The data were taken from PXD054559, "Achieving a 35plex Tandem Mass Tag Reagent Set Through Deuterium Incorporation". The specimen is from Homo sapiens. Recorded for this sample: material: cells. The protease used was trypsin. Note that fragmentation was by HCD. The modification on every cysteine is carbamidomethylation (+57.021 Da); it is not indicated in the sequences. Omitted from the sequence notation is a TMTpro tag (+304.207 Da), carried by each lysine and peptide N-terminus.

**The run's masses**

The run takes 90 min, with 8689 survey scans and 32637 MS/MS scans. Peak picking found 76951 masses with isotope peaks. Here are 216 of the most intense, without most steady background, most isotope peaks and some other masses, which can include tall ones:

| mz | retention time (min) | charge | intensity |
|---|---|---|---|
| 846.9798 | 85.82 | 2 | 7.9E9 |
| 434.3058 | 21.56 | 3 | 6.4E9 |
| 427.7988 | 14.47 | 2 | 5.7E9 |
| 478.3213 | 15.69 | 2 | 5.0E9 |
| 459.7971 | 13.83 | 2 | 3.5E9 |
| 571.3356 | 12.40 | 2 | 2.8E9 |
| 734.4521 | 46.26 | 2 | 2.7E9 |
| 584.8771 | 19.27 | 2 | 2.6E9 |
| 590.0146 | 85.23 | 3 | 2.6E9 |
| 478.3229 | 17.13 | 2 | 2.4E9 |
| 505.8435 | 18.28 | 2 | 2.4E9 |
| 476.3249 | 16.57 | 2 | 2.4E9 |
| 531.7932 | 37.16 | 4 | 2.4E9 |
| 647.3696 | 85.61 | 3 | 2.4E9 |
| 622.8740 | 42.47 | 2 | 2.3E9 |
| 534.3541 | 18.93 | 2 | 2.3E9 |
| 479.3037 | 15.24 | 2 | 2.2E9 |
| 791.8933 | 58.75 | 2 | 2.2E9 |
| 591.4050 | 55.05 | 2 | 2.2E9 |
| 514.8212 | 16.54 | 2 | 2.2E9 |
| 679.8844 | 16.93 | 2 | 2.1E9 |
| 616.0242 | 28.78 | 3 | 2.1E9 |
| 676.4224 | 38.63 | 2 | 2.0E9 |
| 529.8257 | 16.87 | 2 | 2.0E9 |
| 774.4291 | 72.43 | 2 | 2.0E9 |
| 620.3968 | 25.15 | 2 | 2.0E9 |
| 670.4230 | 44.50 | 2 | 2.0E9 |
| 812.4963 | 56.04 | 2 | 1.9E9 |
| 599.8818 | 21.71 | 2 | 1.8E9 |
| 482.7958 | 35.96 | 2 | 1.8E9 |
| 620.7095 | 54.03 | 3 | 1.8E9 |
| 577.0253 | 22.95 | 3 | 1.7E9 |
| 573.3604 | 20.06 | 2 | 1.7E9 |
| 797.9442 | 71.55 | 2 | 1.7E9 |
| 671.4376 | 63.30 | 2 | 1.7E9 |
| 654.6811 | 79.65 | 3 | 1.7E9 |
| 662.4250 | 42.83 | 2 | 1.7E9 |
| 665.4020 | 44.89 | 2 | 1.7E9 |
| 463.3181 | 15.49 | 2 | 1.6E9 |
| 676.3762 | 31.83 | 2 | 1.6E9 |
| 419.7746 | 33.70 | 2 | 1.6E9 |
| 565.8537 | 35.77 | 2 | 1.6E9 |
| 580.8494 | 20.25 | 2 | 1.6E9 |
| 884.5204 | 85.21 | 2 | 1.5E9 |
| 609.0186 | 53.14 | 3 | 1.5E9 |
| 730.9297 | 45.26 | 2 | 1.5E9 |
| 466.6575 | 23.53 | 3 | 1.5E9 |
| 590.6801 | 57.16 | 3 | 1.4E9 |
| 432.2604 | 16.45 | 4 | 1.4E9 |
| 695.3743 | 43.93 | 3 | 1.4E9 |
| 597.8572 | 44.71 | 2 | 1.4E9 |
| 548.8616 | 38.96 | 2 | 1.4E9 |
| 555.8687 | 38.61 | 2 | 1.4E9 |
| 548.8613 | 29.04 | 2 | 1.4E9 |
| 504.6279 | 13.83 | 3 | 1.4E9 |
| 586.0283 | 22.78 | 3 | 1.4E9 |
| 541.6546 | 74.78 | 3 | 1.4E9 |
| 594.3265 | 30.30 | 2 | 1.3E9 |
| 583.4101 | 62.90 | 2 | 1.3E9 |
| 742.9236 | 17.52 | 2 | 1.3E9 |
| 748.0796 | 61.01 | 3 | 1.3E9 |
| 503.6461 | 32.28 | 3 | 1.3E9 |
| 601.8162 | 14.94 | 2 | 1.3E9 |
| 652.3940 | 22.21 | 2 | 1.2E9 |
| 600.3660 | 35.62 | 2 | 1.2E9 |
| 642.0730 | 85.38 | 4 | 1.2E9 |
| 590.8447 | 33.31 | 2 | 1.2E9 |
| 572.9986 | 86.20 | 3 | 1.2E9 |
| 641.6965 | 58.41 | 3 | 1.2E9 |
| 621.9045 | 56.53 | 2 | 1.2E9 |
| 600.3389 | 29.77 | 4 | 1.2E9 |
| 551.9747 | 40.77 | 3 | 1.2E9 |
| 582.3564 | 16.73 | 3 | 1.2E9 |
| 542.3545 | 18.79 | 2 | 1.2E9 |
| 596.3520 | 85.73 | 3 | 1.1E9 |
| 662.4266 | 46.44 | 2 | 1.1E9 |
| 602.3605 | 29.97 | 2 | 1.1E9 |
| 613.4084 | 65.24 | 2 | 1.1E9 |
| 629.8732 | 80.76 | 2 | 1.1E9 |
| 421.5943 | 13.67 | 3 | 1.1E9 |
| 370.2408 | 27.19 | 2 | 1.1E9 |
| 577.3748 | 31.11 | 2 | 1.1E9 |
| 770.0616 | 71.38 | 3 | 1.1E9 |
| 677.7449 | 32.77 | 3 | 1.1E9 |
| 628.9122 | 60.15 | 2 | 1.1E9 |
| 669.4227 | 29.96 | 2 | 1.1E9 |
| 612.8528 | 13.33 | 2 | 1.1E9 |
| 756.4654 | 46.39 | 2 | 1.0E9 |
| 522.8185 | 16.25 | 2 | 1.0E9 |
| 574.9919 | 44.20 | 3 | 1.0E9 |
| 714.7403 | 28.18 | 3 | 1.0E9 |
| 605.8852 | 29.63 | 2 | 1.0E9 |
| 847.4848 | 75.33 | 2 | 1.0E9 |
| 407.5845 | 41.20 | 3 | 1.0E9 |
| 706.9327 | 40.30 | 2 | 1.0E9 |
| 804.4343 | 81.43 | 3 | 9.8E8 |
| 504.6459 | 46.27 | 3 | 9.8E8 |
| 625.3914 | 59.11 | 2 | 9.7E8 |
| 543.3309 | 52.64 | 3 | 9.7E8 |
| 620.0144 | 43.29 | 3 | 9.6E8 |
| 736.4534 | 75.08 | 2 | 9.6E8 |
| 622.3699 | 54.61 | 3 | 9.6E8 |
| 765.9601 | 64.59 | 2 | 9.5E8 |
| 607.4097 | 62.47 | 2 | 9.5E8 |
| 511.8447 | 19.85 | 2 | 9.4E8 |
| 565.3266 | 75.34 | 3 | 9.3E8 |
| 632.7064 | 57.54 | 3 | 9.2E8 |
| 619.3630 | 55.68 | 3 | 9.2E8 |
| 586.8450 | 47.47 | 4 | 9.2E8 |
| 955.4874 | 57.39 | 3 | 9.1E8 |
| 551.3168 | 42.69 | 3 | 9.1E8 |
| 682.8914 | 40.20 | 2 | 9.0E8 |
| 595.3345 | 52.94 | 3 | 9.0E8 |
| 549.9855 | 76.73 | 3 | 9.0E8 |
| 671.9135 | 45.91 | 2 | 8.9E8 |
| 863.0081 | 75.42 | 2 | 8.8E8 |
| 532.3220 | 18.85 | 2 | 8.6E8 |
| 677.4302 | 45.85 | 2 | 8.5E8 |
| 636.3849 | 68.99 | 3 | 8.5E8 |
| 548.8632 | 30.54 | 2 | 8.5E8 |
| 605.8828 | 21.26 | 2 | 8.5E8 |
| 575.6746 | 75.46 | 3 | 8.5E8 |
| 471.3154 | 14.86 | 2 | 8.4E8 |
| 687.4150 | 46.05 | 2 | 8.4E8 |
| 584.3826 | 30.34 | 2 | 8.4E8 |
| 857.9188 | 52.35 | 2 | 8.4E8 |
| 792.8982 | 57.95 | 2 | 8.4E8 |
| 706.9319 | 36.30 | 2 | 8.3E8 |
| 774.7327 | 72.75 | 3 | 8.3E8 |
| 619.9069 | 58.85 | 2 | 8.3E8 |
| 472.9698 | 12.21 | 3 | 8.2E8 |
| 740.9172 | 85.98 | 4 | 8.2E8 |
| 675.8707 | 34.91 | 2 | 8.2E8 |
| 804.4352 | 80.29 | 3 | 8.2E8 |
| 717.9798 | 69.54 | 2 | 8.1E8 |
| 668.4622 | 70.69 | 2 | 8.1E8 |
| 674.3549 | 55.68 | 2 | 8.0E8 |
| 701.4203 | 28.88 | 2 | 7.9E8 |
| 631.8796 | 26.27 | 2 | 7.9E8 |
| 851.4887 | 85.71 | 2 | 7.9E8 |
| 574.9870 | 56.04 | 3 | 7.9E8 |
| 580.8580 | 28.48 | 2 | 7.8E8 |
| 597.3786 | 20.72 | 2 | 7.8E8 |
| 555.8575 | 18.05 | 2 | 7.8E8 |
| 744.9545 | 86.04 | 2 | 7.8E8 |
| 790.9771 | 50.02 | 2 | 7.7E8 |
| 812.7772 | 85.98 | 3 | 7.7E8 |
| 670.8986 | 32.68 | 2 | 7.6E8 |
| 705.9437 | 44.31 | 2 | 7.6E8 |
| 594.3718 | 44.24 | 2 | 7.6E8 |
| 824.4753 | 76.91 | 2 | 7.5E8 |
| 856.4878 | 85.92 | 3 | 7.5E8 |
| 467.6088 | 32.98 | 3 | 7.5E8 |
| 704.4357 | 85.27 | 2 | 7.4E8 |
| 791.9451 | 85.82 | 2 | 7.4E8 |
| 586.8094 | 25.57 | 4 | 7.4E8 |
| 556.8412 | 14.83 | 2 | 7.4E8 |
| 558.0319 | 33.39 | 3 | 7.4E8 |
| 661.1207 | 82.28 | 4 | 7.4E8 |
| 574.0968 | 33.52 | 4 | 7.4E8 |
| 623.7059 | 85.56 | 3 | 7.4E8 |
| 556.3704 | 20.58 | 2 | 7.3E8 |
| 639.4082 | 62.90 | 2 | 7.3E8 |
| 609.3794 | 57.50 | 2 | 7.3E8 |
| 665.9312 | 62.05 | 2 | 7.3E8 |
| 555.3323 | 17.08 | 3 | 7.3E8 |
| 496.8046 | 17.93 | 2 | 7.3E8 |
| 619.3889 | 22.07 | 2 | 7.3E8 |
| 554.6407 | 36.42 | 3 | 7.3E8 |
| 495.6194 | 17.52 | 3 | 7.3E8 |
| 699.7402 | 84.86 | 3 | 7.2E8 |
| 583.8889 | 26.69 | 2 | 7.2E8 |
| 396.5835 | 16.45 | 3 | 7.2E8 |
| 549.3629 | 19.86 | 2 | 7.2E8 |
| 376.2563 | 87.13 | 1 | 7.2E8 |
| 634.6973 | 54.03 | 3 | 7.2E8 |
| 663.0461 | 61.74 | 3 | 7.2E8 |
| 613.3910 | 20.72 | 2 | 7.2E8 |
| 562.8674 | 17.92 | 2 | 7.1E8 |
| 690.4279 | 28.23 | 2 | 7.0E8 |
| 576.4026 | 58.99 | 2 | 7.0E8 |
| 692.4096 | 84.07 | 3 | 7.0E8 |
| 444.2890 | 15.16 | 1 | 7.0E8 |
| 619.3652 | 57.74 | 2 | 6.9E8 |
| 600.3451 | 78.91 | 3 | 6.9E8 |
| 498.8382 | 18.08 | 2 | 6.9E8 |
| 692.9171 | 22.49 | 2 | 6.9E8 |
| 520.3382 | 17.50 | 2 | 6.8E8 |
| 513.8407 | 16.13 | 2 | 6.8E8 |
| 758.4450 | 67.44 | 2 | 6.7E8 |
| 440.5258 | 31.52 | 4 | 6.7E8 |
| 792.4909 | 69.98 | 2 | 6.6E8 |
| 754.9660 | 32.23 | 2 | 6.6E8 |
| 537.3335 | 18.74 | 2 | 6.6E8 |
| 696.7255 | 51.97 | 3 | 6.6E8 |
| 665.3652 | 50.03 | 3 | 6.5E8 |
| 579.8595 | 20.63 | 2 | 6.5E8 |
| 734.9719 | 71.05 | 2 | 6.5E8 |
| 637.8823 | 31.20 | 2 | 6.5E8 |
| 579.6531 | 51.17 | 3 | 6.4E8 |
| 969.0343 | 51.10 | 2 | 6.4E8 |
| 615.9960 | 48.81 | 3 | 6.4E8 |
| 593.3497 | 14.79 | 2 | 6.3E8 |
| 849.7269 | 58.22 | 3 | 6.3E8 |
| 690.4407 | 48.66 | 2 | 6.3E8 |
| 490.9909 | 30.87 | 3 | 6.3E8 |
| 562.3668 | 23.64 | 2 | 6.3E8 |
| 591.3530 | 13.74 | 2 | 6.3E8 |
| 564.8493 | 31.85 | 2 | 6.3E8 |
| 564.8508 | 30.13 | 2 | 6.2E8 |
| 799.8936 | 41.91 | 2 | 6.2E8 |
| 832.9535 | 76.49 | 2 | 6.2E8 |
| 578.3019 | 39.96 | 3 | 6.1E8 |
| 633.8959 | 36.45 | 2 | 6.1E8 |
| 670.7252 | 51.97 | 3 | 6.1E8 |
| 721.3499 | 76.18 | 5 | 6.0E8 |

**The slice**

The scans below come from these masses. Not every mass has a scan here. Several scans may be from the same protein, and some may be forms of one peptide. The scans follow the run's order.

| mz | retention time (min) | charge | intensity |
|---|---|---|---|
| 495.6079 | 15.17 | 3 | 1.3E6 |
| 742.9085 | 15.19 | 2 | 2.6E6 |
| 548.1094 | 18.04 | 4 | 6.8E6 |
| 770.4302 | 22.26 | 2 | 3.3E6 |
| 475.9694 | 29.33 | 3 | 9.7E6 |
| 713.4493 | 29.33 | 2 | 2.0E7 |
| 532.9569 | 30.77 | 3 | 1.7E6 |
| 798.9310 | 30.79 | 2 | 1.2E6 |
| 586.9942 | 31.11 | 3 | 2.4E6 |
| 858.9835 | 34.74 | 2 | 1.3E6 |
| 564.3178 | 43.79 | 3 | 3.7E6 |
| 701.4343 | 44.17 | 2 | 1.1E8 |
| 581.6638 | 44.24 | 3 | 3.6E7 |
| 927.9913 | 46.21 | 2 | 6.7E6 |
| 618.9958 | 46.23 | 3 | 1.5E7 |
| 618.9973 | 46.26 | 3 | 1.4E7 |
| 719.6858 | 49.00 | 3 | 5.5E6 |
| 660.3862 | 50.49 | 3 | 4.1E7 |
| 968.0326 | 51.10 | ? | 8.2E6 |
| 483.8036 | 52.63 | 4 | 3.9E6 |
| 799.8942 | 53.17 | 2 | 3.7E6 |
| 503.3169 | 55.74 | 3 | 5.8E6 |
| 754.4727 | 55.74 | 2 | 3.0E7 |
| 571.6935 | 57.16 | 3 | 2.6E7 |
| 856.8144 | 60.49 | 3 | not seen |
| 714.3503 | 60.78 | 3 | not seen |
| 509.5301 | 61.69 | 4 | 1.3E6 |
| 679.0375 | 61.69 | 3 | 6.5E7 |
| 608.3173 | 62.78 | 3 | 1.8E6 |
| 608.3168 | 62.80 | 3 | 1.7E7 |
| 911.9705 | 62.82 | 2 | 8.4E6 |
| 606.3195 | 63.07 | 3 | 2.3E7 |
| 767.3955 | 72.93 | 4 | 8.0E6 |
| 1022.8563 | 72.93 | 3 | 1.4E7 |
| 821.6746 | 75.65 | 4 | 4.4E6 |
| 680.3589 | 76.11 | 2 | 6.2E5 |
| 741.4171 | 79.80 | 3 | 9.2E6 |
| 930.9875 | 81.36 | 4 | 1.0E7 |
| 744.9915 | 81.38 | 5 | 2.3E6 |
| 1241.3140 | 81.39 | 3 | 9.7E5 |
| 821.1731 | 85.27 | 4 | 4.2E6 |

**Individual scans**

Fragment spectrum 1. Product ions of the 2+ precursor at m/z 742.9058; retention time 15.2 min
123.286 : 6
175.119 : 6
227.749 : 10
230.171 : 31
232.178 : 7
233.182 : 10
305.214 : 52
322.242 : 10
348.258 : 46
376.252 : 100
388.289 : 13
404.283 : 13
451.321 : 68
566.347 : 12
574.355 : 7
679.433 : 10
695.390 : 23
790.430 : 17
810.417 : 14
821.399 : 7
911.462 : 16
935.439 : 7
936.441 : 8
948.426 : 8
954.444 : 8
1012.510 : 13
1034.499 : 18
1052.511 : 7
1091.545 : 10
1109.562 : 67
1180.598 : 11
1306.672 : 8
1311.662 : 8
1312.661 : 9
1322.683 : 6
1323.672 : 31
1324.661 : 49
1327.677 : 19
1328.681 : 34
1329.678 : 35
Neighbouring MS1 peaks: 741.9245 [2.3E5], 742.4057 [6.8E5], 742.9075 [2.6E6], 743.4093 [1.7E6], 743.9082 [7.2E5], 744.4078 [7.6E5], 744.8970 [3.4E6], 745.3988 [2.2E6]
Matches:
#1 APTTDEDK 99%
From: Eukaryotic translation initiation factor 3 subunit C-like protein (EIF3CL, B5ME19) (or a close relative)
Identified fragments:
* 305.214 = tag ion
* 348.258 = a1
* 376.252 = b1
* 451.321 = y1
* 566.347 = y2
* 574.355 = b3
* 695.390 = y3
* 790.430 = b5
* 810.417 = y4
* 911.462 = y5
* 1012.510 = y6
* 1034.499 = b7
* 1091.545 = y7-H2O
* 1109.562 = y7

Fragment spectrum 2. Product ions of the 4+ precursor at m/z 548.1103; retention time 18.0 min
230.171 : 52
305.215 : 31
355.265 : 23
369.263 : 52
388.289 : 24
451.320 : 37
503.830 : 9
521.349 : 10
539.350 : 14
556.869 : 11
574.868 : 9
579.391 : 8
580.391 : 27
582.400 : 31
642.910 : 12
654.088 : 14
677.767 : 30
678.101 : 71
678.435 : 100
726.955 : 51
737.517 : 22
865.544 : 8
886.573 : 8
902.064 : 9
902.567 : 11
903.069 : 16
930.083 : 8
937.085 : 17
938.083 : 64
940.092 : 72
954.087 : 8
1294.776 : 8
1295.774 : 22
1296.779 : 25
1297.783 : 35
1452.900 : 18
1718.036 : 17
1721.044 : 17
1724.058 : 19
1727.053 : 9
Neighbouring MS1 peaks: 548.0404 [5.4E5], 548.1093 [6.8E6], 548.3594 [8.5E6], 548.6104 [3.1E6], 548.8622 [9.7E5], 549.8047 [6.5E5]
Matches:
#1 KPATAAGTKK 99%
From: Histone H1.3 (H1-3, P16402)
Identified fragments:
* 305.215 = tag ion
* 369.263 = b1++
* 451.320 = y1
* 503.830 = b4++
* 521.349 = y4++
* 539.350 = b5++
* 556.869 = y5++
* 574.868 = b6++
* 642.910 = y7++
* 678.435 = y8++
* 726.955 = y9++
* 737.517 = b1
* 1452.900 = y9

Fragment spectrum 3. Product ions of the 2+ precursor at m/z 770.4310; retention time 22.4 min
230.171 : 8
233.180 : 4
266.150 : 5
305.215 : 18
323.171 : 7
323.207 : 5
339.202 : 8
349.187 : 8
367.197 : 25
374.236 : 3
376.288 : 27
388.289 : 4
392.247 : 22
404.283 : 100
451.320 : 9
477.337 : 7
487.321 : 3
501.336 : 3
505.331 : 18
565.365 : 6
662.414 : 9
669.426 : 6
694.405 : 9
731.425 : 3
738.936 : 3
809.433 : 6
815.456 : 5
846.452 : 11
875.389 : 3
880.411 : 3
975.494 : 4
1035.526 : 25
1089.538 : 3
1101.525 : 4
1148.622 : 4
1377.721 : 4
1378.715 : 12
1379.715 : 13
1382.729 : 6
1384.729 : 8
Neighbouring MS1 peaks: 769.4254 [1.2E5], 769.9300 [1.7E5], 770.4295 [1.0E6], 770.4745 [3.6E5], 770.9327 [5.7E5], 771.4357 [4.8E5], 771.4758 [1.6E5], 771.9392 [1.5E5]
Matches:
#1 SLPEDENK 99%
From: E3 ubiquitin-protein ligase UBR2 (UBR2, Q8IWV8)
Identified fragments:
* 305.215 = tag ion
* 392.247 = b1
* 451.320 = y1
* 477.337 = a2
* 487.321 = b2-H2O
* 505.331 = b2
* 565.365 = y2
* 694.405 = y3
* 731.425 = b4
* 809.433 = y4
* 846.452 = b5
* 975.494 = b6
* 1035.526 = y6
* 1089.538 = b7
* 1148.622 = y7

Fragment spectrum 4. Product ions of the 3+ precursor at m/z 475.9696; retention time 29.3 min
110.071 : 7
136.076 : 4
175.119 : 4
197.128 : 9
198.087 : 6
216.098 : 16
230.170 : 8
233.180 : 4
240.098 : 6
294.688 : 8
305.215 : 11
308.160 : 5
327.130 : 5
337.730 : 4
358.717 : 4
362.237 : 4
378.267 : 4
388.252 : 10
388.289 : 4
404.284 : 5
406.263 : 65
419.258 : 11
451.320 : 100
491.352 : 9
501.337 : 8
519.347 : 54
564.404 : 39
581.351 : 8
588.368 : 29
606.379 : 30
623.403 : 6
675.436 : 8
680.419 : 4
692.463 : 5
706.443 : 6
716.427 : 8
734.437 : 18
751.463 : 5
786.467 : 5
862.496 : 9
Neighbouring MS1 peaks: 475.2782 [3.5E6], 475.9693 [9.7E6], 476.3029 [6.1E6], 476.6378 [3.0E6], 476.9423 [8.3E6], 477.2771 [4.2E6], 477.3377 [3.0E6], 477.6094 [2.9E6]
Matches:
#1 TISQQIK 99%
From: E3 ubiquitin-protein ligase UBR2 (UBR2, Q8IWV8)
Identified fragments:
* 198.087 = internal SQ-H2O
* 216.098 = internal SQ
* 305.215 = tag ion
* 378.267 = a1
* 406.263 = b1
* 451.320 = y1
* 491.352 = a2
* 501.337 = b2-H2O
* 519.347 = b2
* 564.404 = y2
* 588.368 = b3-H2O
* 606.379 = b3
* 675.436 = y3-NH3
* 692.463 = y3
* 706.443 = a4
* 716.427 = b4-H2O
* 734.437 = b4
* 862.496 = b5

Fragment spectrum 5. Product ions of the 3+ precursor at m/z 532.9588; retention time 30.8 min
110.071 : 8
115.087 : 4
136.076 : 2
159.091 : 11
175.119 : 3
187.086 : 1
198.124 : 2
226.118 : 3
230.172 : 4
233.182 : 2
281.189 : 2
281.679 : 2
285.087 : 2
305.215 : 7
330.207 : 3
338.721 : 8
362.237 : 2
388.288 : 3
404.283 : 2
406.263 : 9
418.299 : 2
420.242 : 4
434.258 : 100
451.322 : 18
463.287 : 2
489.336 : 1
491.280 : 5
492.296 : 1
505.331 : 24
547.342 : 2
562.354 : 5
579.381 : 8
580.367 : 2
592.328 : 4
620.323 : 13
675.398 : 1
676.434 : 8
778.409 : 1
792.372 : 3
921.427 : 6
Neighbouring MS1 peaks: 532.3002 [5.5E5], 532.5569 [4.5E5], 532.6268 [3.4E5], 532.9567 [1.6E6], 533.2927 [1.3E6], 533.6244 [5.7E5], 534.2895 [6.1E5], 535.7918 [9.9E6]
Matches:
#1 GEEWDPQK 90%
From: Sperm-associated antigen 7 (SPAG7, O75391)
Identified fragments:
* 159.091 = W immonium
* 281.679 = y2-NH3++
* 305.215 = tag ion
* 330.207 = y3-NH3++
* 338.721 = y3++
* 362.237 = b1
* 451.322 = y1
* 463.287 = a2
* 491.280 = b2
* 562.354 = y2-NH3
* 579.381 = y2
* 592.328 = a3
* 620.323 = b3
* 676.434 = y3
* 921.427 = b5

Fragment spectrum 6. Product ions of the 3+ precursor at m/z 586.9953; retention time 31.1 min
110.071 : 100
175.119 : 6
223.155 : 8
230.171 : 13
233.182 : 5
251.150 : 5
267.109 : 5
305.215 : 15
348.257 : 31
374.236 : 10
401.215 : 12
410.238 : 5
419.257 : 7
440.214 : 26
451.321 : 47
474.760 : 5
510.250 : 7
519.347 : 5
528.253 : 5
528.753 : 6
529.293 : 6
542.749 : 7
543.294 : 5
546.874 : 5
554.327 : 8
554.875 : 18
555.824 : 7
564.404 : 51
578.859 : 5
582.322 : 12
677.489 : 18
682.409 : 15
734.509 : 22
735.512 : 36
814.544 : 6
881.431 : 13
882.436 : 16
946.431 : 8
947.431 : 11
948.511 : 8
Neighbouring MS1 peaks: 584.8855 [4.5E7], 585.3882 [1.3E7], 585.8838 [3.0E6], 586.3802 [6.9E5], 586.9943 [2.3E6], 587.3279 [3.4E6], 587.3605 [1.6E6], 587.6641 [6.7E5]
Matches:
#1 NYM[Oxidation]SEHLLK 99%
From: Serine/threonine-protein kinase PLK1 (PLK1, P53350)
Identified fragments:
* 110.071 = H immonium
* 223.155 = internal HL-CO
* 251.150 = internal HL
* 267.109 = internal EH
* 305.215 = tag ion
* 419.257 = b1
* 451.321 = y1
* 554.327 = a2
* 564.404 = y2
* 582.322 = b2
* 677.489 = y3
* 814.544 = y4
* 881.431 = b5-CH4SO

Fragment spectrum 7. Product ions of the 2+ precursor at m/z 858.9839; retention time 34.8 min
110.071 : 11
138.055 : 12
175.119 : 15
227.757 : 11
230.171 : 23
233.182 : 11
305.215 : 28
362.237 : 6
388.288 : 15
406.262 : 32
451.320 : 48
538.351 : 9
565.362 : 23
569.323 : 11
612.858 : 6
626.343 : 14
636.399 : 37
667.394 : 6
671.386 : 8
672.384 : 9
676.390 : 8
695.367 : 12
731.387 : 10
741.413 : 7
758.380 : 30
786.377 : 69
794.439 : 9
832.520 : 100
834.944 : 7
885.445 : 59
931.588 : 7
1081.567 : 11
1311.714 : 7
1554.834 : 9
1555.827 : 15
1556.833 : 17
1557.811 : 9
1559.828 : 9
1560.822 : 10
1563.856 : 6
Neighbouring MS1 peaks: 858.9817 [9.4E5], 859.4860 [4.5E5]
Matches:
#1 TYGCVPVANK 99%
From: Sperm-associated antigen 7 (SPAG7, O75391)
Identified fragments:
* 305.215 = tag ion
* 406.262 = b1
* 451.320 = y1
* 565.362 = y2
* 569.323 = b2
* 626.343 = b3
* 636.399 = y3
* 758.380 = a4
* 786.377 = b4
* 832.520 = y5
* 885.445 = b5
* 931.588 = y6
* 1081.567 = b7
* 1311.714 = y9

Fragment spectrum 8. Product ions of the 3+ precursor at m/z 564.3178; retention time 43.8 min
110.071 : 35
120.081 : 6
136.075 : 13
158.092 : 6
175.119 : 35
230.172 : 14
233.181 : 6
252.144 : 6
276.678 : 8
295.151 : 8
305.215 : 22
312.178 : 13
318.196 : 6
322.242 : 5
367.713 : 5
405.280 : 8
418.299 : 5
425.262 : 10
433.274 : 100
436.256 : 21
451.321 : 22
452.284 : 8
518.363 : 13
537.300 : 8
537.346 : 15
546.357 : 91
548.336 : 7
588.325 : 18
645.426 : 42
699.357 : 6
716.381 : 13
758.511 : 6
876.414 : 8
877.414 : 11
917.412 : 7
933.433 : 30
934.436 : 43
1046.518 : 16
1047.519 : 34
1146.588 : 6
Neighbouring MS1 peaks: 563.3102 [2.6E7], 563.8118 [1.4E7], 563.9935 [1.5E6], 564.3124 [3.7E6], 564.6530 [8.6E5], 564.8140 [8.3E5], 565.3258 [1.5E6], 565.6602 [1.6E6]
Matches:
#1 QIVLGCQYLHR 99%
From: Serine/threonine-protein kinase PLK1 (PLK1, P53350)
Identified fragments:
* 110.071 = H immonium
* 136.075 = Y immonium
* 158.092 = y1-NH3
* 175.119 = y1
* 295.151 = y2-NH3
* 305.215 = tag ion
* 312.178 = y2
* 405.280 = a1
* 425.262 = y3
* 433.274 = b1
* 518.363 = a2
* 546.357 = b2
* 588.325 = y4
* 645.426 = b3
* 699.357 = y5-NH3
* 716.381 = y5
* 758.511 = b4
* 876.414 = y6
* 933.433 = y7
* 1046.518 = y8

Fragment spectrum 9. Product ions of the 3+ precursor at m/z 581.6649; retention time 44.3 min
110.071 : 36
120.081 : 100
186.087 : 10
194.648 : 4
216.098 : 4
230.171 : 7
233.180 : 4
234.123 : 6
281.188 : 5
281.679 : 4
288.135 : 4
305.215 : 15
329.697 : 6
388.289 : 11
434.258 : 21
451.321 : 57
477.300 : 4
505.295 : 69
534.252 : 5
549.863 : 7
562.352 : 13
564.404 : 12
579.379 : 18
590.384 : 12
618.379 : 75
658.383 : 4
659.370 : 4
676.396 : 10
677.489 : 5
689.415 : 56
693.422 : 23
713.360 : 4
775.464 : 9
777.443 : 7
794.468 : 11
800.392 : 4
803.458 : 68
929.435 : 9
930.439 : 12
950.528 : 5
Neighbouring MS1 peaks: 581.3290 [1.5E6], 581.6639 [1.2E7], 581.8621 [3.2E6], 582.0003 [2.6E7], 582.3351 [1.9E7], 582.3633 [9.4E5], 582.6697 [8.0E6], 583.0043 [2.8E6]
Against scan 6, the neutral mass is about 15.99 Da lighter. The peaks in common include that scan's y1, y2 and y3.
Matches:
#1 NYMSEHLLK 99%
From: Serine/threonine-protein kinase PLK1 (PLK1, P53350)
Identified fragments:
* 110.071 = H immonium
* 305.215 = tag ion
* 451.321 = y1
* 564.404 = y2
* 677.489 = y3
* 713.360 = b3
* 800.392 = b4
* 929.435 = b5

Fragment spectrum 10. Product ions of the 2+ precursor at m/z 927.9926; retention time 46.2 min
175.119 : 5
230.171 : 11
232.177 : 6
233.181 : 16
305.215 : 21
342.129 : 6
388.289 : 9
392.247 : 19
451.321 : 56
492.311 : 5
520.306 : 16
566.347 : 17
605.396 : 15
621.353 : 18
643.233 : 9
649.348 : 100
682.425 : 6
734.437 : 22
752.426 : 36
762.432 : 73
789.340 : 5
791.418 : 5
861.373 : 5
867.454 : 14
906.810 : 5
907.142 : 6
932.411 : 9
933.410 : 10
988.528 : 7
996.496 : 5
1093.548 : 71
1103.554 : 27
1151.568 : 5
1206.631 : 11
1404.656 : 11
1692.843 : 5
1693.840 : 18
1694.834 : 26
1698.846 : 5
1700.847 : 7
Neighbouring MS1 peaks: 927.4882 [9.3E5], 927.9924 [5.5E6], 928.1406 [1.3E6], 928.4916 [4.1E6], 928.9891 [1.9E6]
Matches:
#1 SQELPEDWDK 99%
From: Protein disulfide-isomerase (P4HB, P07237)
Identified fragments:
* 305.215 = tag ion
* 342.129 = internal PED
* 392.247 = b1
* 451.321 = y1
* 492.311 = a2
* 520.306 = b2
* 566.347 = y2
* 621.353 = a3
* 643.233 = internal PEDWD
* 649.348 = b3
* 734.437 = a4
* 752.426 = y3
* 762.432 = b4
* 867.454 = y4
* 988.528 = b6
* 996.496 = y5
* 1093.548 = y6
* 1103.554 = b7
* 1206.631 = y7
* 1404.656 = b9

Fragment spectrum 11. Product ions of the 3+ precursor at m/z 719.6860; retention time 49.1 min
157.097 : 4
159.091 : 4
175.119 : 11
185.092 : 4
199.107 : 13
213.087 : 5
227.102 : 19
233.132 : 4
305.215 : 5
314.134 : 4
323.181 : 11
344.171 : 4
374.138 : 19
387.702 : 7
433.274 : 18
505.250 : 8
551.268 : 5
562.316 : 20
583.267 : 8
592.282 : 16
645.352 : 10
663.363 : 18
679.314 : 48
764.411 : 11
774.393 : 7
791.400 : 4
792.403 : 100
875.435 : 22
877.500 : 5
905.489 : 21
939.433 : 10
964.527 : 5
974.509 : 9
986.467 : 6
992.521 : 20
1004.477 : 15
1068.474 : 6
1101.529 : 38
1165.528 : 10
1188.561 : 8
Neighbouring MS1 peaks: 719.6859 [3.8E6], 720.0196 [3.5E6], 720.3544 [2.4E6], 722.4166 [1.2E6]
Matches:
#1 QETELSPEM[Oxidation]ISSGSWR 95%
From: Phenylalanine--tRNA ligase alpha subunit (FARSA, Q9Y285)
Identified fragments:
* 157.097 = internal SP-CO
* 159.091 = W immonium
* 175.119 = y1
* 185.092 = internal SP
* 199.107 = internal PE-CO
* 227.102 = internal PE
* 305.215 = tag ion
* 314.134 = internal SPE
* 344.171 = y2-NH3
* 374.138 = internal PEM[Oxidation]
* 433.274 = b1
* 505.250 = y4
* 551.268 = y10-CH4SO++
* 562.316 = b2
* 583.267 = y10++
* 592.282 = y5
* 645.352 = b3-H2O
* 663.363 = b3
* 679.314 = y6
* 764.411 = a4
* 774.393 = b4-H2O
* 792.403 = b4
* 875.435 = y8-CH4SO
* 905.489 = b5
* 939.433 = y8
* 964.527 = a6
* 974.509 = b6-H2O
* 992.521 = b6
* 1004.477 = y9-CH4SO
* 1068.474 = y9
* 1101.529 = y10-CH4SO
* 1165.528 = y10
* 1188.561 = y11-CH4SO

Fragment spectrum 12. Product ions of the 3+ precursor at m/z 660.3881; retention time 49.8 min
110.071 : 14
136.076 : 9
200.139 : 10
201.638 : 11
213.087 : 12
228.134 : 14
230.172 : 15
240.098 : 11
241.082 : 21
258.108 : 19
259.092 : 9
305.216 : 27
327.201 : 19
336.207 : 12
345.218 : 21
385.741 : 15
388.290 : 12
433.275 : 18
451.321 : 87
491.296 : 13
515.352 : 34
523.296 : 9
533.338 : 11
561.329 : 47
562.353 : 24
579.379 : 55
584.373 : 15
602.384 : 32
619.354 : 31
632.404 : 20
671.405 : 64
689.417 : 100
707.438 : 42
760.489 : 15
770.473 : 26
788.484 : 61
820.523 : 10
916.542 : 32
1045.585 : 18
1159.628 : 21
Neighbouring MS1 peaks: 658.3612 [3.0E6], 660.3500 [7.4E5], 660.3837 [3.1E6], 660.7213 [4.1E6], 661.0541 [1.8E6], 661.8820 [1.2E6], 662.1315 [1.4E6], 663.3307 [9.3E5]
Matches:
#1 PLSSVQENIQQK 99%
From: Kinesin-like protein KIF11 (KIF11, P52732)
Identified fragments:
* 200.139 = internal VQ-CO
* 228.134 = internal VQ
* 240.098 = internal QE-H2O
* 258.108 = internal QE
* 305.216 = tag ion
* 451.321 = y1
* 515.352 = b2
* 562.353 = y2-NH3
* 579.379 = y2
* 584.373 = b3-H2O
* 602.384 = b3
* 671.405 = b4-H2O
* 689.417 = b4
* 707.438 = y3
* 760.489 = a5
* 770.473 = b5-H2O
* 788.484 = b5
* 820.523 = y4
* 916.542 = b6
* 1045.585 = b7
* 1159.628 = b8

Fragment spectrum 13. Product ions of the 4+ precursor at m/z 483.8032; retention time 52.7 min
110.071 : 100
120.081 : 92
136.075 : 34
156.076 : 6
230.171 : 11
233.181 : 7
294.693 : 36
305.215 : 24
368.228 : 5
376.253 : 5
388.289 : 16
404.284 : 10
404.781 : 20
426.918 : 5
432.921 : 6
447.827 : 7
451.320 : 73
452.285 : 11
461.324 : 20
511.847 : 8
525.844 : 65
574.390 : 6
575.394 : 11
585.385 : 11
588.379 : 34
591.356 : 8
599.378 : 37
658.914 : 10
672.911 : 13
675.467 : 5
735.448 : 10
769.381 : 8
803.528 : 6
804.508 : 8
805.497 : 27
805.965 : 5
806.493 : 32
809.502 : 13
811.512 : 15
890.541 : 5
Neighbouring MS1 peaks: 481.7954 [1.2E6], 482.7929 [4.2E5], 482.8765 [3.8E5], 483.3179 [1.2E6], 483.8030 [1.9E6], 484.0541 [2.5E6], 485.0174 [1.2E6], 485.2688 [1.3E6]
Matches:
#1 AKLEFFHK 99%
From: Inhibitor of nuclear factor kappa-B kinase subunit alpha (CHUK, O15111)
Identified fragments:
* 110.071 = H immonium
* 120.081 = F immonium
* 294.693 = y2++
* 305.215 = tag ion
* 368.228 = y3++
* 376.253 = b1
* 404.781 = b2++
* 451.320 = y1
* 461.324 = b3++
* 525.844 = b4++
* 588.379 = y2
* 599.378 = b5++
* 672.911 = b6++
* 735.448 = y3

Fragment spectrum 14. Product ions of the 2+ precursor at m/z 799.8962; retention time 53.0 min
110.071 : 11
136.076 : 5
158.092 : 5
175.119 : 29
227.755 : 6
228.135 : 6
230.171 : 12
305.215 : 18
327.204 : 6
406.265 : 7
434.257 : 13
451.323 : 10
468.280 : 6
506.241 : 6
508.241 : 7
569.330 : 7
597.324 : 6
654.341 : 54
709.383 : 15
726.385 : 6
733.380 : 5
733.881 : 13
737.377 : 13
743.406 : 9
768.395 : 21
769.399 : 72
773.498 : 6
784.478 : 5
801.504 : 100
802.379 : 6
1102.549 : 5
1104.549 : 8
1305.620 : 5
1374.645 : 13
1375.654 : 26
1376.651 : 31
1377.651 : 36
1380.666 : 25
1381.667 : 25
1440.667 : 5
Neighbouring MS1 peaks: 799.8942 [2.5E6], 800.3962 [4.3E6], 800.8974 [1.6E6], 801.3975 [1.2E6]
Matches: not identified

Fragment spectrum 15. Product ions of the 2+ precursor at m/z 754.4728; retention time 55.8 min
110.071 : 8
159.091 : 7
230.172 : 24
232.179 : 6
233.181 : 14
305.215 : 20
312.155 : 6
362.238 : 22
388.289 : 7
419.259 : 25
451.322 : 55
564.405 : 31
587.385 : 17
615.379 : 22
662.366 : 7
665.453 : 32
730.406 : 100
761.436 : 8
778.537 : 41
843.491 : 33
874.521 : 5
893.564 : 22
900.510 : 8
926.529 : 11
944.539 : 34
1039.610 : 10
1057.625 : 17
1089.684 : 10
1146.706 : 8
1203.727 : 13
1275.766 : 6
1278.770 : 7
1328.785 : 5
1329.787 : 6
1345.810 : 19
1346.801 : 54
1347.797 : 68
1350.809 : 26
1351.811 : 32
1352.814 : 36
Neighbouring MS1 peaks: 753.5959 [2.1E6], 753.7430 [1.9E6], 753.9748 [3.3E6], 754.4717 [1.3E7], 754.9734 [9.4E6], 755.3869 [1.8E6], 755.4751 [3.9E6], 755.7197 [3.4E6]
Matches:
#1 GGPVDLTLK 99%
From: Inhibitor of nuclear factor kappa-B kinase subunit alpha (CHUK, O15111)
Identified fragments:
* 305.215 = tag ion
* 312.155 = internal PVD
* 362.238 = b1
* 419.259 = b2
* 451.322 = y1
* 564.405 = y2
* 587.385 = a4
* 615.379 = b4
* 665.453 = y3
* 730.406 = b5
* 778.537 = y4
* 843.491 = b6
* 893.564 = y5
* 926.529 = b7-H2O
* 944.539 = b7
* 1039.610 = b8-H2O
* 1057.625 = b8
* 1089.684 = y7
* 1146.706 = y8

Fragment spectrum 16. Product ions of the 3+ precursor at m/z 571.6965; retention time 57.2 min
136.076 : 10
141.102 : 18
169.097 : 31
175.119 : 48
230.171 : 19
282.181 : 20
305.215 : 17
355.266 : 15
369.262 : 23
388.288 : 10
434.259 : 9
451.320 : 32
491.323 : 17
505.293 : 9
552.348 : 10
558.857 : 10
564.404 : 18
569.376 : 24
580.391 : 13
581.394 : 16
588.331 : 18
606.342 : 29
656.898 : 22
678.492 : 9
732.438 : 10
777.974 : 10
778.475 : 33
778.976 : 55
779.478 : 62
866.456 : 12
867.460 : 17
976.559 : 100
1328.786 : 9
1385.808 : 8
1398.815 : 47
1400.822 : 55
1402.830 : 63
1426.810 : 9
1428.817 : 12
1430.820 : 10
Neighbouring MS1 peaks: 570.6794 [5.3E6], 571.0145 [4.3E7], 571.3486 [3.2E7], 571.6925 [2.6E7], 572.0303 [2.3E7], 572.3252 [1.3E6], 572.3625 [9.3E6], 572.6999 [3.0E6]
Matches:
#1 KPFYPALIR 99%
From: Nucleoside diphosphate kinase, mitochondrial (NME4, O00746)
Identified fragments:
* 136.076 = Y immonium
* 175.119 = y1
* 282.181 = internal PAL
* 305.215 = tag ion
* 369.262 = b1++
* 491.323 = b3++
* 552.348 = y5-NH3
* 569.376 = y5
* 656.898 = b6++
* 732.438 = y6
* 976.559 = y8

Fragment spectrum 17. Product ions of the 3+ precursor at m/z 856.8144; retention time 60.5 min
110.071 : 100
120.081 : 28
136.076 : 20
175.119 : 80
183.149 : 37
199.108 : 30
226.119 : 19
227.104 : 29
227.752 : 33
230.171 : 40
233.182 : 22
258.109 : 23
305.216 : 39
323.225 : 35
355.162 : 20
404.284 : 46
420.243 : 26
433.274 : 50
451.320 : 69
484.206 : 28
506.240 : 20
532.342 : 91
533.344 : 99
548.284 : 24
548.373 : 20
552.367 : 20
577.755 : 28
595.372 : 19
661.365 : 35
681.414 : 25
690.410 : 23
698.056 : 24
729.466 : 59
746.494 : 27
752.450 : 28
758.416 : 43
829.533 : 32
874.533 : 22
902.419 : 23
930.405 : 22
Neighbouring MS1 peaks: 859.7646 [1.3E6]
Matches:
#1 VQASLAANTFTITGHAETK 90%
From: Transcription factor BTF3 (BTF3, P20290)
Identified fragments:
* 110.071 = H immonium
* 120.081 = F immonium
* 305.216 = tag ion
* 404.284 = b1
* 451.320 = y1
* 532.342 = b2
* 552.367 = y2
* 681.414 = y3
* 690.410 = b4
* 752.450 = y4
* 874.533 = b6

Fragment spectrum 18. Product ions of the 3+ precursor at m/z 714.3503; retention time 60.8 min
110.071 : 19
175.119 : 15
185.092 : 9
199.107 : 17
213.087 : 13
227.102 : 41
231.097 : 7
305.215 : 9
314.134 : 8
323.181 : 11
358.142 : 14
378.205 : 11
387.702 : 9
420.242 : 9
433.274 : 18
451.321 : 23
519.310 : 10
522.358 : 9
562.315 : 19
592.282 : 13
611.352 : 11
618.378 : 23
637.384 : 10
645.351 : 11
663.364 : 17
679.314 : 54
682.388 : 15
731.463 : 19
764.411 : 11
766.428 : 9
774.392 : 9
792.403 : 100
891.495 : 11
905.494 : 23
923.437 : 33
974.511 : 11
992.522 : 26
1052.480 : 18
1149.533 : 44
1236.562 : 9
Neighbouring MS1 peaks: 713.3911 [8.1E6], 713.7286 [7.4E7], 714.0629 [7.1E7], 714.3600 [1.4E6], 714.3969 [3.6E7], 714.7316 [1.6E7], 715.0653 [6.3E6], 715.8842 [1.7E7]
Against scan 11, the neutral mass is about 16.01 Da lighter. Shared peaks include scan 11's b2, b3, b4, b5, b6, y1, y5 and y6. Shifted by that mass: scan 11's y8 to 923.437, y9 to 1052.480, y10 to 1149.533.
Matches:
#1 QETELSPEMISSGSWR 90%
From: Phenylalanine--tRNA ligase alpha subunit (FARSA, Q9Y285)
Identified fragments:
* 175.119 = y1
* 185.092 = internal SP
* 199.107 = internal PE-CO
* 213.087 = internal ET-H2O
* 227.102 = internal PE
* 231.097 = internal ET
* 305.215 = tag ion
* 314.134 = internal SPE
* 358.142 = internal PEM
* 387.702 = y7-H2O++
* 433.274 = b1
* 562.315 = b2
* 592.282 = y5
* 645.351 = b3-H2O
* 663.364 = b3
* 679.314 = y6
* 764.411 = a4
* 774.392 = b4-H2O
* 792.403 = b4
* 905.494 = b5
* 923.437 = y8
* 974.511 = b6-H2O
* 992.522 = b6
* 1052.480 = y9
* 1149.533 = y10
* 1236.562 = y11

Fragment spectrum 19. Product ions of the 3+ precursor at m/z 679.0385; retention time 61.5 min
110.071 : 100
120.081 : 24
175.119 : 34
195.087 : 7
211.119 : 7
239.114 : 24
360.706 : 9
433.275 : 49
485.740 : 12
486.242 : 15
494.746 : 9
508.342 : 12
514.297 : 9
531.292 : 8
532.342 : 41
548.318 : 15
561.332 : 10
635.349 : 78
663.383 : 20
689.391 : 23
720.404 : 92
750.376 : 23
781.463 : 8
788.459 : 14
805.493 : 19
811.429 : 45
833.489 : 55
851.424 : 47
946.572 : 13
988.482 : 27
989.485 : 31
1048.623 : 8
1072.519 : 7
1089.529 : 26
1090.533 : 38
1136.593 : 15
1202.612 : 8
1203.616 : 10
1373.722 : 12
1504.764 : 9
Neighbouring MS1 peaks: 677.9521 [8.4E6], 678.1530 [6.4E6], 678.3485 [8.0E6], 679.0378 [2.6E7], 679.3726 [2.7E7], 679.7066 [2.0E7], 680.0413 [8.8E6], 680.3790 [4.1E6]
Matches:
#1 QVMGLITHTDSPYIR 99%
From: Pre-mRNA-splicing factor 38B (PRPF38B, Q5VTL8)
Identified fragments:
* 110.071 = H immonium
* 175.119 = y1
* 211.119 = internal TH-CO
* 239.114 = internal TH
* 433.275 = b1
* 485.740 = y8-H2O++
* 494.746 = y8++
* 531.292 = y4-NH3
* 532.342 = b2
* 548.318 = y4
* 635.349 = y5
* 663.383 = b3
* 720.404 = b4
* 750.376 = y6
* 805.493 = a5
* 833.489 = b5
* 851.424 = y7
* 946.572 = b6
* 988.482 = y8
* 989.485 = y8 isotope
* 1089.529 = y9
* 1202.612 = y10
* 1203.616 = y10 isotope

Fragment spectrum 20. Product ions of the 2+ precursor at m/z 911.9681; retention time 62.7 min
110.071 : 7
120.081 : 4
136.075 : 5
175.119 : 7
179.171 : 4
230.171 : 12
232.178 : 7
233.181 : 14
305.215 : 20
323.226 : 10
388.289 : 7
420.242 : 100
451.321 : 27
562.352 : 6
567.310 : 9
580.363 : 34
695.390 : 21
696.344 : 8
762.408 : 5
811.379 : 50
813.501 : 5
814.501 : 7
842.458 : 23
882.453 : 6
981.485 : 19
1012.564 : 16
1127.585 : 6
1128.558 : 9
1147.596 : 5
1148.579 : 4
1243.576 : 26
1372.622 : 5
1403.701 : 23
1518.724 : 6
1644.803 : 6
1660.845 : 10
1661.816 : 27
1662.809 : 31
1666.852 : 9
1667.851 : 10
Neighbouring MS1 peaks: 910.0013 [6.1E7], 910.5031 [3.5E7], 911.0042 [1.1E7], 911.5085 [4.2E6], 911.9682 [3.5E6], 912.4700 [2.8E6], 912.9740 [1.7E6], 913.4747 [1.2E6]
Matches:
#1 N[Deamidated]FEDVAFDEK 99%
From: Protein disulfide-isomerase (P4HB, P07237)
Identified fragments:
* 120.081 = F immonium
* 305.215 = tag ion
* 420.242 = b1
* 451.321 = y1
* 562.352 = y2-H2O
* 567.310 = b2
* 580.363 = y2
* 695.390 = y3
* 811.379 = b4
* 842.458 = y4
* 981.485 = b6
* 1012.564 = y6
* 1127.585 = y7
* 1128.558 = b7
* 1243.576 = b8
* 1372.622 = b9
* 1403.701 = y9

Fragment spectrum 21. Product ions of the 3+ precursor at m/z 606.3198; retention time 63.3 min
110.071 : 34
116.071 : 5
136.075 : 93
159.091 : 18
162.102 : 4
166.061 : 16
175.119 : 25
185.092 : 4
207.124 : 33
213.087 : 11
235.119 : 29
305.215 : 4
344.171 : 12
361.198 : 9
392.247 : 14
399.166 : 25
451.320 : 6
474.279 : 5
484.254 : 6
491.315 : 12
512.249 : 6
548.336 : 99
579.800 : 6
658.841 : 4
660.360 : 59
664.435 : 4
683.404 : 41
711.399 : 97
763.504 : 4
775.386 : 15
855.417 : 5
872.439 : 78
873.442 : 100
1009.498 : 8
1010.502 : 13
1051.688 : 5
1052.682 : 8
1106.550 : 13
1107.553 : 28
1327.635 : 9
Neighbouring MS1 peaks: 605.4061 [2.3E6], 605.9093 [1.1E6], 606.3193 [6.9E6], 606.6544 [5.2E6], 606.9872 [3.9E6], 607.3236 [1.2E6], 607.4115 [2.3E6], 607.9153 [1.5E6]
Matches:
#1 SVGYPHPDWIWR 99%
From: Neuroplastin (NPTN, Q9Y639)
Identified fragments:
* 110.071 = H immonium
* 136.075 = Y immonium
* 159.091 = W immonium
* 175.119 = y1
* 185.092 = internal PD-CO
* 207.124 = internal PH-CO
* 213.087 = internal PD
* 235.119 = internal PH
* 305.215 = tag ion
* 344.171 = y2-NH3
* 361.198 = y2
* 392.247 = b1
* 399.166 = internal PDW
* 474.279 = y3
* 491.315 = b2
* 512.249 = internal PDWI
* 548.336 = b3
* 660.360 = y4
* 683.404 = a4
* 711.399 = b4
* 775.386 = y5
* 855.417 = y6-NH3
* 872.439 = y6
* 1009.498 = y7
* 1106.550 = y8

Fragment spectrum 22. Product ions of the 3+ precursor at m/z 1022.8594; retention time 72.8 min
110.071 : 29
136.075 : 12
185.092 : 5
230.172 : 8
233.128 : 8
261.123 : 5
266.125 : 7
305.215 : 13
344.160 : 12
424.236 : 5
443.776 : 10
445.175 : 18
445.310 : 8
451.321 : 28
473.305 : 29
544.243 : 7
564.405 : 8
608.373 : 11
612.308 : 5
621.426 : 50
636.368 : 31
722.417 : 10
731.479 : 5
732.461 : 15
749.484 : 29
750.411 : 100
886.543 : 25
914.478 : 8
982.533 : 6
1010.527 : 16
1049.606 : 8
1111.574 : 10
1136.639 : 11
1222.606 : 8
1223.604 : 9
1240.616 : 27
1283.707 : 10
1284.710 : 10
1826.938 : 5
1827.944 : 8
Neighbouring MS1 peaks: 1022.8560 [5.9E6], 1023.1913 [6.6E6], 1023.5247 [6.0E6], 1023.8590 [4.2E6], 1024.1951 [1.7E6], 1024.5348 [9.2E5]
Matches:
#1 PAYNPYTEPSMEVFSYHQGLK 99%
From: Phenylalanine--tRNA ligase alpha subunit (FARSA, Q9Y285)
Identified fragments:
* 110.071 = H immonium
* 136.075 = Y immonium
* 185.092 = internal PS
* 233.128 = internal PY-CO
* 261.123 = internal PY
* 266.125 = internal HQ
* 305.215 = tag ion
* 443.776 = y5++
* 445.175 = internal EPSM
* 445.310 = a2
* 451.321 = y1
* 473.305 = b2
* 544.243 = internal PSMEV
* 564.405 = y2
* 608.373 = a3
* 621.426 = y3
* 636.368 = b3
* 722.417 = a4
* 731.479 = y4-H2O
* 732.461 = y4-NH3
* 749.484 = y4
* 750.411 = b4
* 886.543 = y5
* 982.533 = a6
* 1010.527 = b6
* 1049.606 = y6
* 1111.574 = b7
* 1136.639 = y7
* 1222.606 = b8-H2O
* 1223.604 = b8-H2O isotope
* 1240.616 = b8
* 1283.707 = y8
* 1284.710 = y8 isotope
* 1826.938 = y13
* 1827.944 = y13 isotope

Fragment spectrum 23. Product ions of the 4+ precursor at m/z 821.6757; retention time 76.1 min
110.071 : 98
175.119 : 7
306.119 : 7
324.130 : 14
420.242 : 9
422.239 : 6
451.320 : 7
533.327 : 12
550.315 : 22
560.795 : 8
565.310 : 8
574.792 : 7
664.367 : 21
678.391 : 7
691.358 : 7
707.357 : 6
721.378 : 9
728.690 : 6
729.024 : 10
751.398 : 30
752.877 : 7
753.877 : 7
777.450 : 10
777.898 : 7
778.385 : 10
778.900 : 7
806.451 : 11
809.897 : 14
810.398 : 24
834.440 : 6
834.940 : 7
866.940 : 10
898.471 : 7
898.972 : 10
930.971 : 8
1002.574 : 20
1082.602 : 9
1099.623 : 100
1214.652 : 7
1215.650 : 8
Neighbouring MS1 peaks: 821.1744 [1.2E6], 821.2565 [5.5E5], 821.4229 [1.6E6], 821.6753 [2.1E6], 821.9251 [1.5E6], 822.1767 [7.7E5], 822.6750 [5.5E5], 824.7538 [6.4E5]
Matches:
#1 DLMLM[Oxidation]SHLQDNIQHADPPVQILYNR with an M+2 precursor 95%
From: Eukaryotic translation initiation factor 3 subunit C-like protein (EIF3CL, B5ME19) (or a close relative)
Identified fragments:
* 110.071 = H immonium
* 175.119 = y1
* 324.130 = internal HAD
* 420.242 = b1
* 422.239 = internal PPVQ
* 533.327 = b2
* 550.315 = y9++
* 565.310 = y4
* 574.792 = b7++
* 664.367 = b3
* 678.391 = y5
* 752.877 = b10++
* 777.450 = b4
* 806.451 = y6
* 809.897 = b11++
* 810.398 = b11++ isotope
* 1002.574 = y8
* 1082.602 = y9-NH3
* 1099.623 = y9
* 1214.652 = y10
* 1215.650 = y10 isotope

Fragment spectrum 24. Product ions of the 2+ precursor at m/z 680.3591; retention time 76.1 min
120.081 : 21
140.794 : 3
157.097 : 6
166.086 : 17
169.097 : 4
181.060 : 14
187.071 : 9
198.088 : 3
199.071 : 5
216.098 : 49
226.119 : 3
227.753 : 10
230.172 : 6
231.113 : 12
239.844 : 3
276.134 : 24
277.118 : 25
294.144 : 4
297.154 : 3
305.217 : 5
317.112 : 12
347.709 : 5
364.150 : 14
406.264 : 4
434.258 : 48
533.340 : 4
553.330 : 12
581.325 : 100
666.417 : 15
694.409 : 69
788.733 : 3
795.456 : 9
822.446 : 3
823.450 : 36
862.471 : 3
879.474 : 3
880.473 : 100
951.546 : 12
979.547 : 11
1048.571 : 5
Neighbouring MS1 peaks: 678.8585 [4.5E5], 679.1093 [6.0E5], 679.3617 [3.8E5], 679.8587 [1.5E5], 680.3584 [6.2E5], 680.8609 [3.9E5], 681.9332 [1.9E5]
Matches:
#1 EFIEGVSQF 99%
From: Calcineurin subunit B type 1 (PPP3R1, P63098)
Identified fragments:
* 120.081 = F immonium
* 157.097 = internal GV
* 166.086 = y1
* 187.071 = internal EG
* 198.088 = internal SQ-H2O
* 216.098 = internal SQ
* 276.134 = y2-H2O
* 277.118 = y2-NH3
* 294.144 = y2
* 305.217 = tag ion
* 364.150 = y3-NH3
* 406.264 = a1
* 434.258 = b1
* 553.330 = a2
* 581.325 = b2
* 666.417 = a3
* 694.409 = b3
* 795.456 = a4
* 823.450 = b4
* 862.471 = b5-H2O
* 880.473 = b5
* 951.546 = a6
* 979.547 = b6
* 1048.571 = b7-H2O

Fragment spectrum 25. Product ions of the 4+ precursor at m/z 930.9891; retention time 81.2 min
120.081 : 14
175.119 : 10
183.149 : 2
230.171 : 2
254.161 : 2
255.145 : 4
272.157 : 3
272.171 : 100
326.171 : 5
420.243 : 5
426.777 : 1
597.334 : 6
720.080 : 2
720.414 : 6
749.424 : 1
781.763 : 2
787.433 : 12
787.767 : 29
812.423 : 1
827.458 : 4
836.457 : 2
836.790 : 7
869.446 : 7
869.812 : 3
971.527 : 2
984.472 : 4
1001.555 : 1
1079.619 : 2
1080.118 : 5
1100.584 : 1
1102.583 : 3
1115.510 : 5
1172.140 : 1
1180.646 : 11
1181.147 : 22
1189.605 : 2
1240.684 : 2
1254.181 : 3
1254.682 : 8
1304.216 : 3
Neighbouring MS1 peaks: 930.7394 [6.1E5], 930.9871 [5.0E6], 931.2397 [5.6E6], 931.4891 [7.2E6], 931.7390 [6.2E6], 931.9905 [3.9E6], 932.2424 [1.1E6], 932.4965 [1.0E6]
Matches:
#1 DKPVQIRPWNLSDSDFVMDGSQPLDPR 90%
From: Isoform 2 of Cytoplasmic polyadenylation element-binding protein 3 (CPEB3, Q8NE35-2) (or a close relative)
Identified fragments:
* 120.081 = F immonium
* 175.119 = y1
* 254.161 = y2-H2O
* 255.145 = y2-NH3
* 272.171 = y2
* 326.171 = internal PLD
* 420.243 = b1
* 426.777 = b2++
* 597.334 = y5
* 720.080 = b13+++
* 720.414 = b13+++ isotope
* 787.433 = b15+++
* 787.767 = b15+++ isotope
* 812.423 = y7
* 836.457 = b16+++
* 869.446 = y8
* 984.472 = y9
* 1079.619 = b13++
* 1080.118 = b13++ isotope
* 1115.510 = y10
* 1172.140 = b15-NH3++
* 1180.646 = b15++
* 1181.147 = b15++ isotope
* 1254.181 = b16++
* 1254.682 = b16++ isotope

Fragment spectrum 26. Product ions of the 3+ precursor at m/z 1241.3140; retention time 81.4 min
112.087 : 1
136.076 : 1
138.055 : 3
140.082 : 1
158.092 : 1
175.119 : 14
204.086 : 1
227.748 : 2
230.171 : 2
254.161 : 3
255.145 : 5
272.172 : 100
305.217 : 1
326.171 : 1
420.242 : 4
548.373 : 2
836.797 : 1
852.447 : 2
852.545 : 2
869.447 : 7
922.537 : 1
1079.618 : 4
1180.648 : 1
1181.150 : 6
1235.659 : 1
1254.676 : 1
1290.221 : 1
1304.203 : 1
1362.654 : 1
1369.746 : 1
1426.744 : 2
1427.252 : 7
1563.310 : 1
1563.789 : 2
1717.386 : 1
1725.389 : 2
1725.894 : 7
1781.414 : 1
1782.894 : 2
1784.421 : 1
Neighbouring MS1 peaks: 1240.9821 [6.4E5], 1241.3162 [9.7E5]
Relative to scan 25, the neutral mass is about 0.99 Da heavier. Shared peaks include that scan's b1, y1, y2 and y8. Shifted by that mass, divided by the ion's charge: that scan's b15++ to 1181.150, b16++ to 1254.676.
Matches:
#1 DKPVQIRPWN[Deamidated]LSDSDFVMDGSQPLDPR 50%
#2 DKPVQ[Deamidated]IRPWNLSDSDFVMDGSQPLDPR 15%
From: Isoform 2 of Cytoplasmic polyadenylation element-binding protein 3 (CPEB3, Q8NE35-2) (or a close relative), if the peptide is right
Identified fragments (first sequence):
* 112.087 = R-NH3 immonium
* 158.092 = y1-NH3
* 175.119 = y1
* 254.161 = y2-H2O
* 255.145 = y2-NH3
* 272.172 = y2
* 305.217 = tag ion
* 326.171 = internal PLD
* 420.242 = b1
* 852.545 = b2
* 869.447 = y8
* 922.537 = b10++
* 1181.150 = b15++
* 1254.676 = b16++
* 1304.203 = b17++
* 1369.746 = b18++
* 1427.252 = b19++
* 1563.310 = b22++
* 1717.386 = b25-NH3++
* 1725.894 = b25++

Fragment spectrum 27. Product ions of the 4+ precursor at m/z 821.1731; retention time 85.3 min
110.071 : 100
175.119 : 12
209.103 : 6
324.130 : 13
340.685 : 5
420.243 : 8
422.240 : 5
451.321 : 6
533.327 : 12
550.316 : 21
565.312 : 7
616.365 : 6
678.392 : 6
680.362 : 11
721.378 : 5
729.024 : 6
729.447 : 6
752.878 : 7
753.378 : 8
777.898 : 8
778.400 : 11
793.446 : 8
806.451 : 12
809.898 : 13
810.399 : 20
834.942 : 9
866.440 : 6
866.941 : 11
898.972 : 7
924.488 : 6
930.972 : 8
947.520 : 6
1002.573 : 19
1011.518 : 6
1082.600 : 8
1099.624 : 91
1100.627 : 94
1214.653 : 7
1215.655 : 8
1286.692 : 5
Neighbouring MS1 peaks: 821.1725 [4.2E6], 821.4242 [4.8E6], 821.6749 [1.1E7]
Matches:
#1 DLM[Oxidation]LMSHLQDNIQHADPPVQILYNR 99%
From: Eukaryotic translation initiation factor 3 subunit C-like protein (EIF3CL, B5ME19) (or a close relative)
Identified fragments:
* 110.071 = H immonium
* 175.119 = y1
* 209.103 = internal HA
* 324.130 = internal HAD
* 420.243 = b1
* 422.240 = internal PPVQ
* 533.327 = b2
* 550.316 = y9++
* 565.312 = y4
* 616.365 = b3-CH4SO
* 678.392 = y5
* 680.362 = b3
* 729.447 = b4-CH4SO
* 752.878 = b10++
* 753.378 = b10++ isotope
* 793.446 = b4
* 806.451 = y6
* 809.898 = b11++
* 810.399 = b11++ isotope
* 866.440 = b12++
* 866.941 = b12++ isotope
* 924.488 = b5
* 947.520 = b6-CH4SO
* 1002.573 = y8
* 1011.518 = b6
* 1082.600 = y9-NH3
* 1099.624 = y9
* 1100.627 = y9 isotope
* 1214.653 = y10
* 1215.655 = y10 isotope

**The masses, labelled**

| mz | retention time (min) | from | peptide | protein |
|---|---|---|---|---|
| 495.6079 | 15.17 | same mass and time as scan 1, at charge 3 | APTTDEDK | EIF3CL (or a close relative) |
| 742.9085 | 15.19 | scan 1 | APTTDEDK | EIF3CL (or a close relative) |
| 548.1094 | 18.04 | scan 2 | KPATAAGTKK | H1-3 |
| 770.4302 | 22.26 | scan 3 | SLPEDENK | UBR2 |
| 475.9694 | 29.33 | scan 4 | TISQQIK | UBR2 |
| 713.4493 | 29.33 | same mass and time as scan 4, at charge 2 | TISQQIK | UBR2 |
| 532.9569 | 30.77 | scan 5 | GEEWDPQK | SPAG7 |
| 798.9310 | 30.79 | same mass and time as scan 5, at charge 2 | GEEWDPQK | SPAG7 |
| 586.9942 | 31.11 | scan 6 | NYM[Oxidation]SEHLLK | PLK1 |
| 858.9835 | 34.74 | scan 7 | TYGCVPVANK | SPAG7 |
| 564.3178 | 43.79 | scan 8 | QIVLGCQYLHR | PLK1 |
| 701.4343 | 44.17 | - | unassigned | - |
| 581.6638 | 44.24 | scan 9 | NYMSEHLLK | PLK1 |
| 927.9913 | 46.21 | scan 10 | SQELPEDWDK | P4HB |
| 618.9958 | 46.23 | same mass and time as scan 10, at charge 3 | SQELPEDWDK | P4HB |
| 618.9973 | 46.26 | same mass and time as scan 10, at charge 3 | SQELPEDWDK | P4HB |
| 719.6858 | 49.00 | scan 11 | QETELSPEM[Oxidation]ISSGSWR | FARSA |
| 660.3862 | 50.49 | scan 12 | PLSSVQENIQQK | KIF11 |
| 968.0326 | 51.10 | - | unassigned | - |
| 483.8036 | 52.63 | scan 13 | AKLEFFHK | CHUK |
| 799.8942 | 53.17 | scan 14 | unassigned | - |
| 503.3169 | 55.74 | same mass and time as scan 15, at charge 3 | GGPVDLTLK | CHUK |
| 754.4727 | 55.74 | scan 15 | GGPVDLTLK | CHUK |
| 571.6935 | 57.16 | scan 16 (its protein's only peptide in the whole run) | KPFYPALIR | NME4 (rests on one peptide) |
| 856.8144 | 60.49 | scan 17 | VQASLAANTFTITGHAETK | BTF3 |
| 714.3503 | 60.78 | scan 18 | QETELSPEMISSGSWR | FARSA |
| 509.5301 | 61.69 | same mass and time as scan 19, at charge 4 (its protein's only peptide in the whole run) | QVMGLITHTDSPYIR | PRPF38B (rests on one peptide) |
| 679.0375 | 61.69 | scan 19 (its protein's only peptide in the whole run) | QVMGLITHTDSPYIR | PRPF38B (rests on one peptide) |
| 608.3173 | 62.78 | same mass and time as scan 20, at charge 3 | N[Deamidated]FEDVAFDEK | P4HB |
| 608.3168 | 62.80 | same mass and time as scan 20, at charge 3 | N[Deamidated]FEDVAFDEK | P4HB |
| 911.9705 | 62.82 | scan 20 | N[Deamidated]FEDVAFDEK | P4HB |
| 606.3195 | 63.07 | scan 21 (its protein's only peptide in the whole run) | SVGYPHPDWIWR | NPTN (rests on one peptide) |
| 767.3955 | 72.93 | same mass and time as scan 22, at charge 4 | PAYNPYTEPSMEVFSYHQGLK | FARSA |
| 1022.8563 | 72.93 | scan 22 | PAYNPYTEPSMEVFSYHQGLK | FARSA |
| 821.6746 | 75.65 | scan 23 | DLMLM[Oxidation]SHLQDNIQHADPPVQILYNR with an M+2 precursor | EIF3CL (or a close relative) |
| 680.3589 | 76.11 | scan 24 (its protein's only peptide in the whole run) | EFIEGVSQF | PPP3R1 (rests on one peptide) |
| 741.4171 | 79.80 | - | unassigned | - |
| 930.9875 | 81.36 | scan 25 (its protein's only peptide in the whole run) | DKPVQIRPWNLSDSDFVMDGSQPLDPR | CPEB3 (or a close relative) (rests on one peptide) |
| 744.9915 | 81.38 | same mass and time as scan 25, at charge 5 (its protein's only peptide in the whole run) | DKPVQIRPWNLSDSDFVMDGSQPLDPR | CPEB3 (or a close relative) (rests on one peptide) |
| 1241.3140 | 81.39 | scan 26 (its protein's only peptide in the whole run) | DKPVQIRPWN[Deamidated]LSDSDFVMDGSQPLDPR (uncertain) | CPEB3 (or a close relative), if the peptide is right (rests on one peptide) |
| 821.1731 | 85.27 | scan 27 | DLM[Oxidation]LMSHLQDNIQHADPPVQILYNR | EIF3CL (or a close relative) |

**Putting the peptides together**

- Scans 1, 23 and 27: 2 peptides of Eukaryotic translation initiation factor 3 subunit C-like protein (EIF3CL, B5ME19). These scans cover residues 260-267 and 588-612 of its 914 residues. Each could also come from a close relative.
- Scans 3 and 4: 2 peptides of E3 ubiquitin-protein ligase UBR2 (UBR2, Q8IWV8). These scans cover residues 799-806 and 1249-1255 of its 1755 residues.
- Scans 5 and 7: 2 peptides of Sperm-associated antigen 7 (SPAG7, O75391). These scans cover residues 124-131 and 188-197 of its 227 residues.
- Scans 6, 8 and 9: 2 peptides of Serine/threonine-protein kinase PLK1 (PLK1, P53350). These scans cover residues 159-169 and 484-492 of its 603 residues.
- Scans 10 and 20: 2 peptides of Protein disulfide-isomerase (P4HB, P07237). These scans cover residues 357-366 and 376-385 of its 508 residues.
- Scans 11, 18 and 22: 2 peptides of Phenylalanine--tRNA ligase alpha subunit (FARSA, Q9Y285). These scans cover residues 188-203 and 407-427 of its 508 residues.
- Scans 13 and 15: 2 peptides of Inhibitor of nuclear factor kappa-B kinase subunit alpha (CHUK, O15111). These scans cover residues 288-296 and 478-485 of its 745 residues.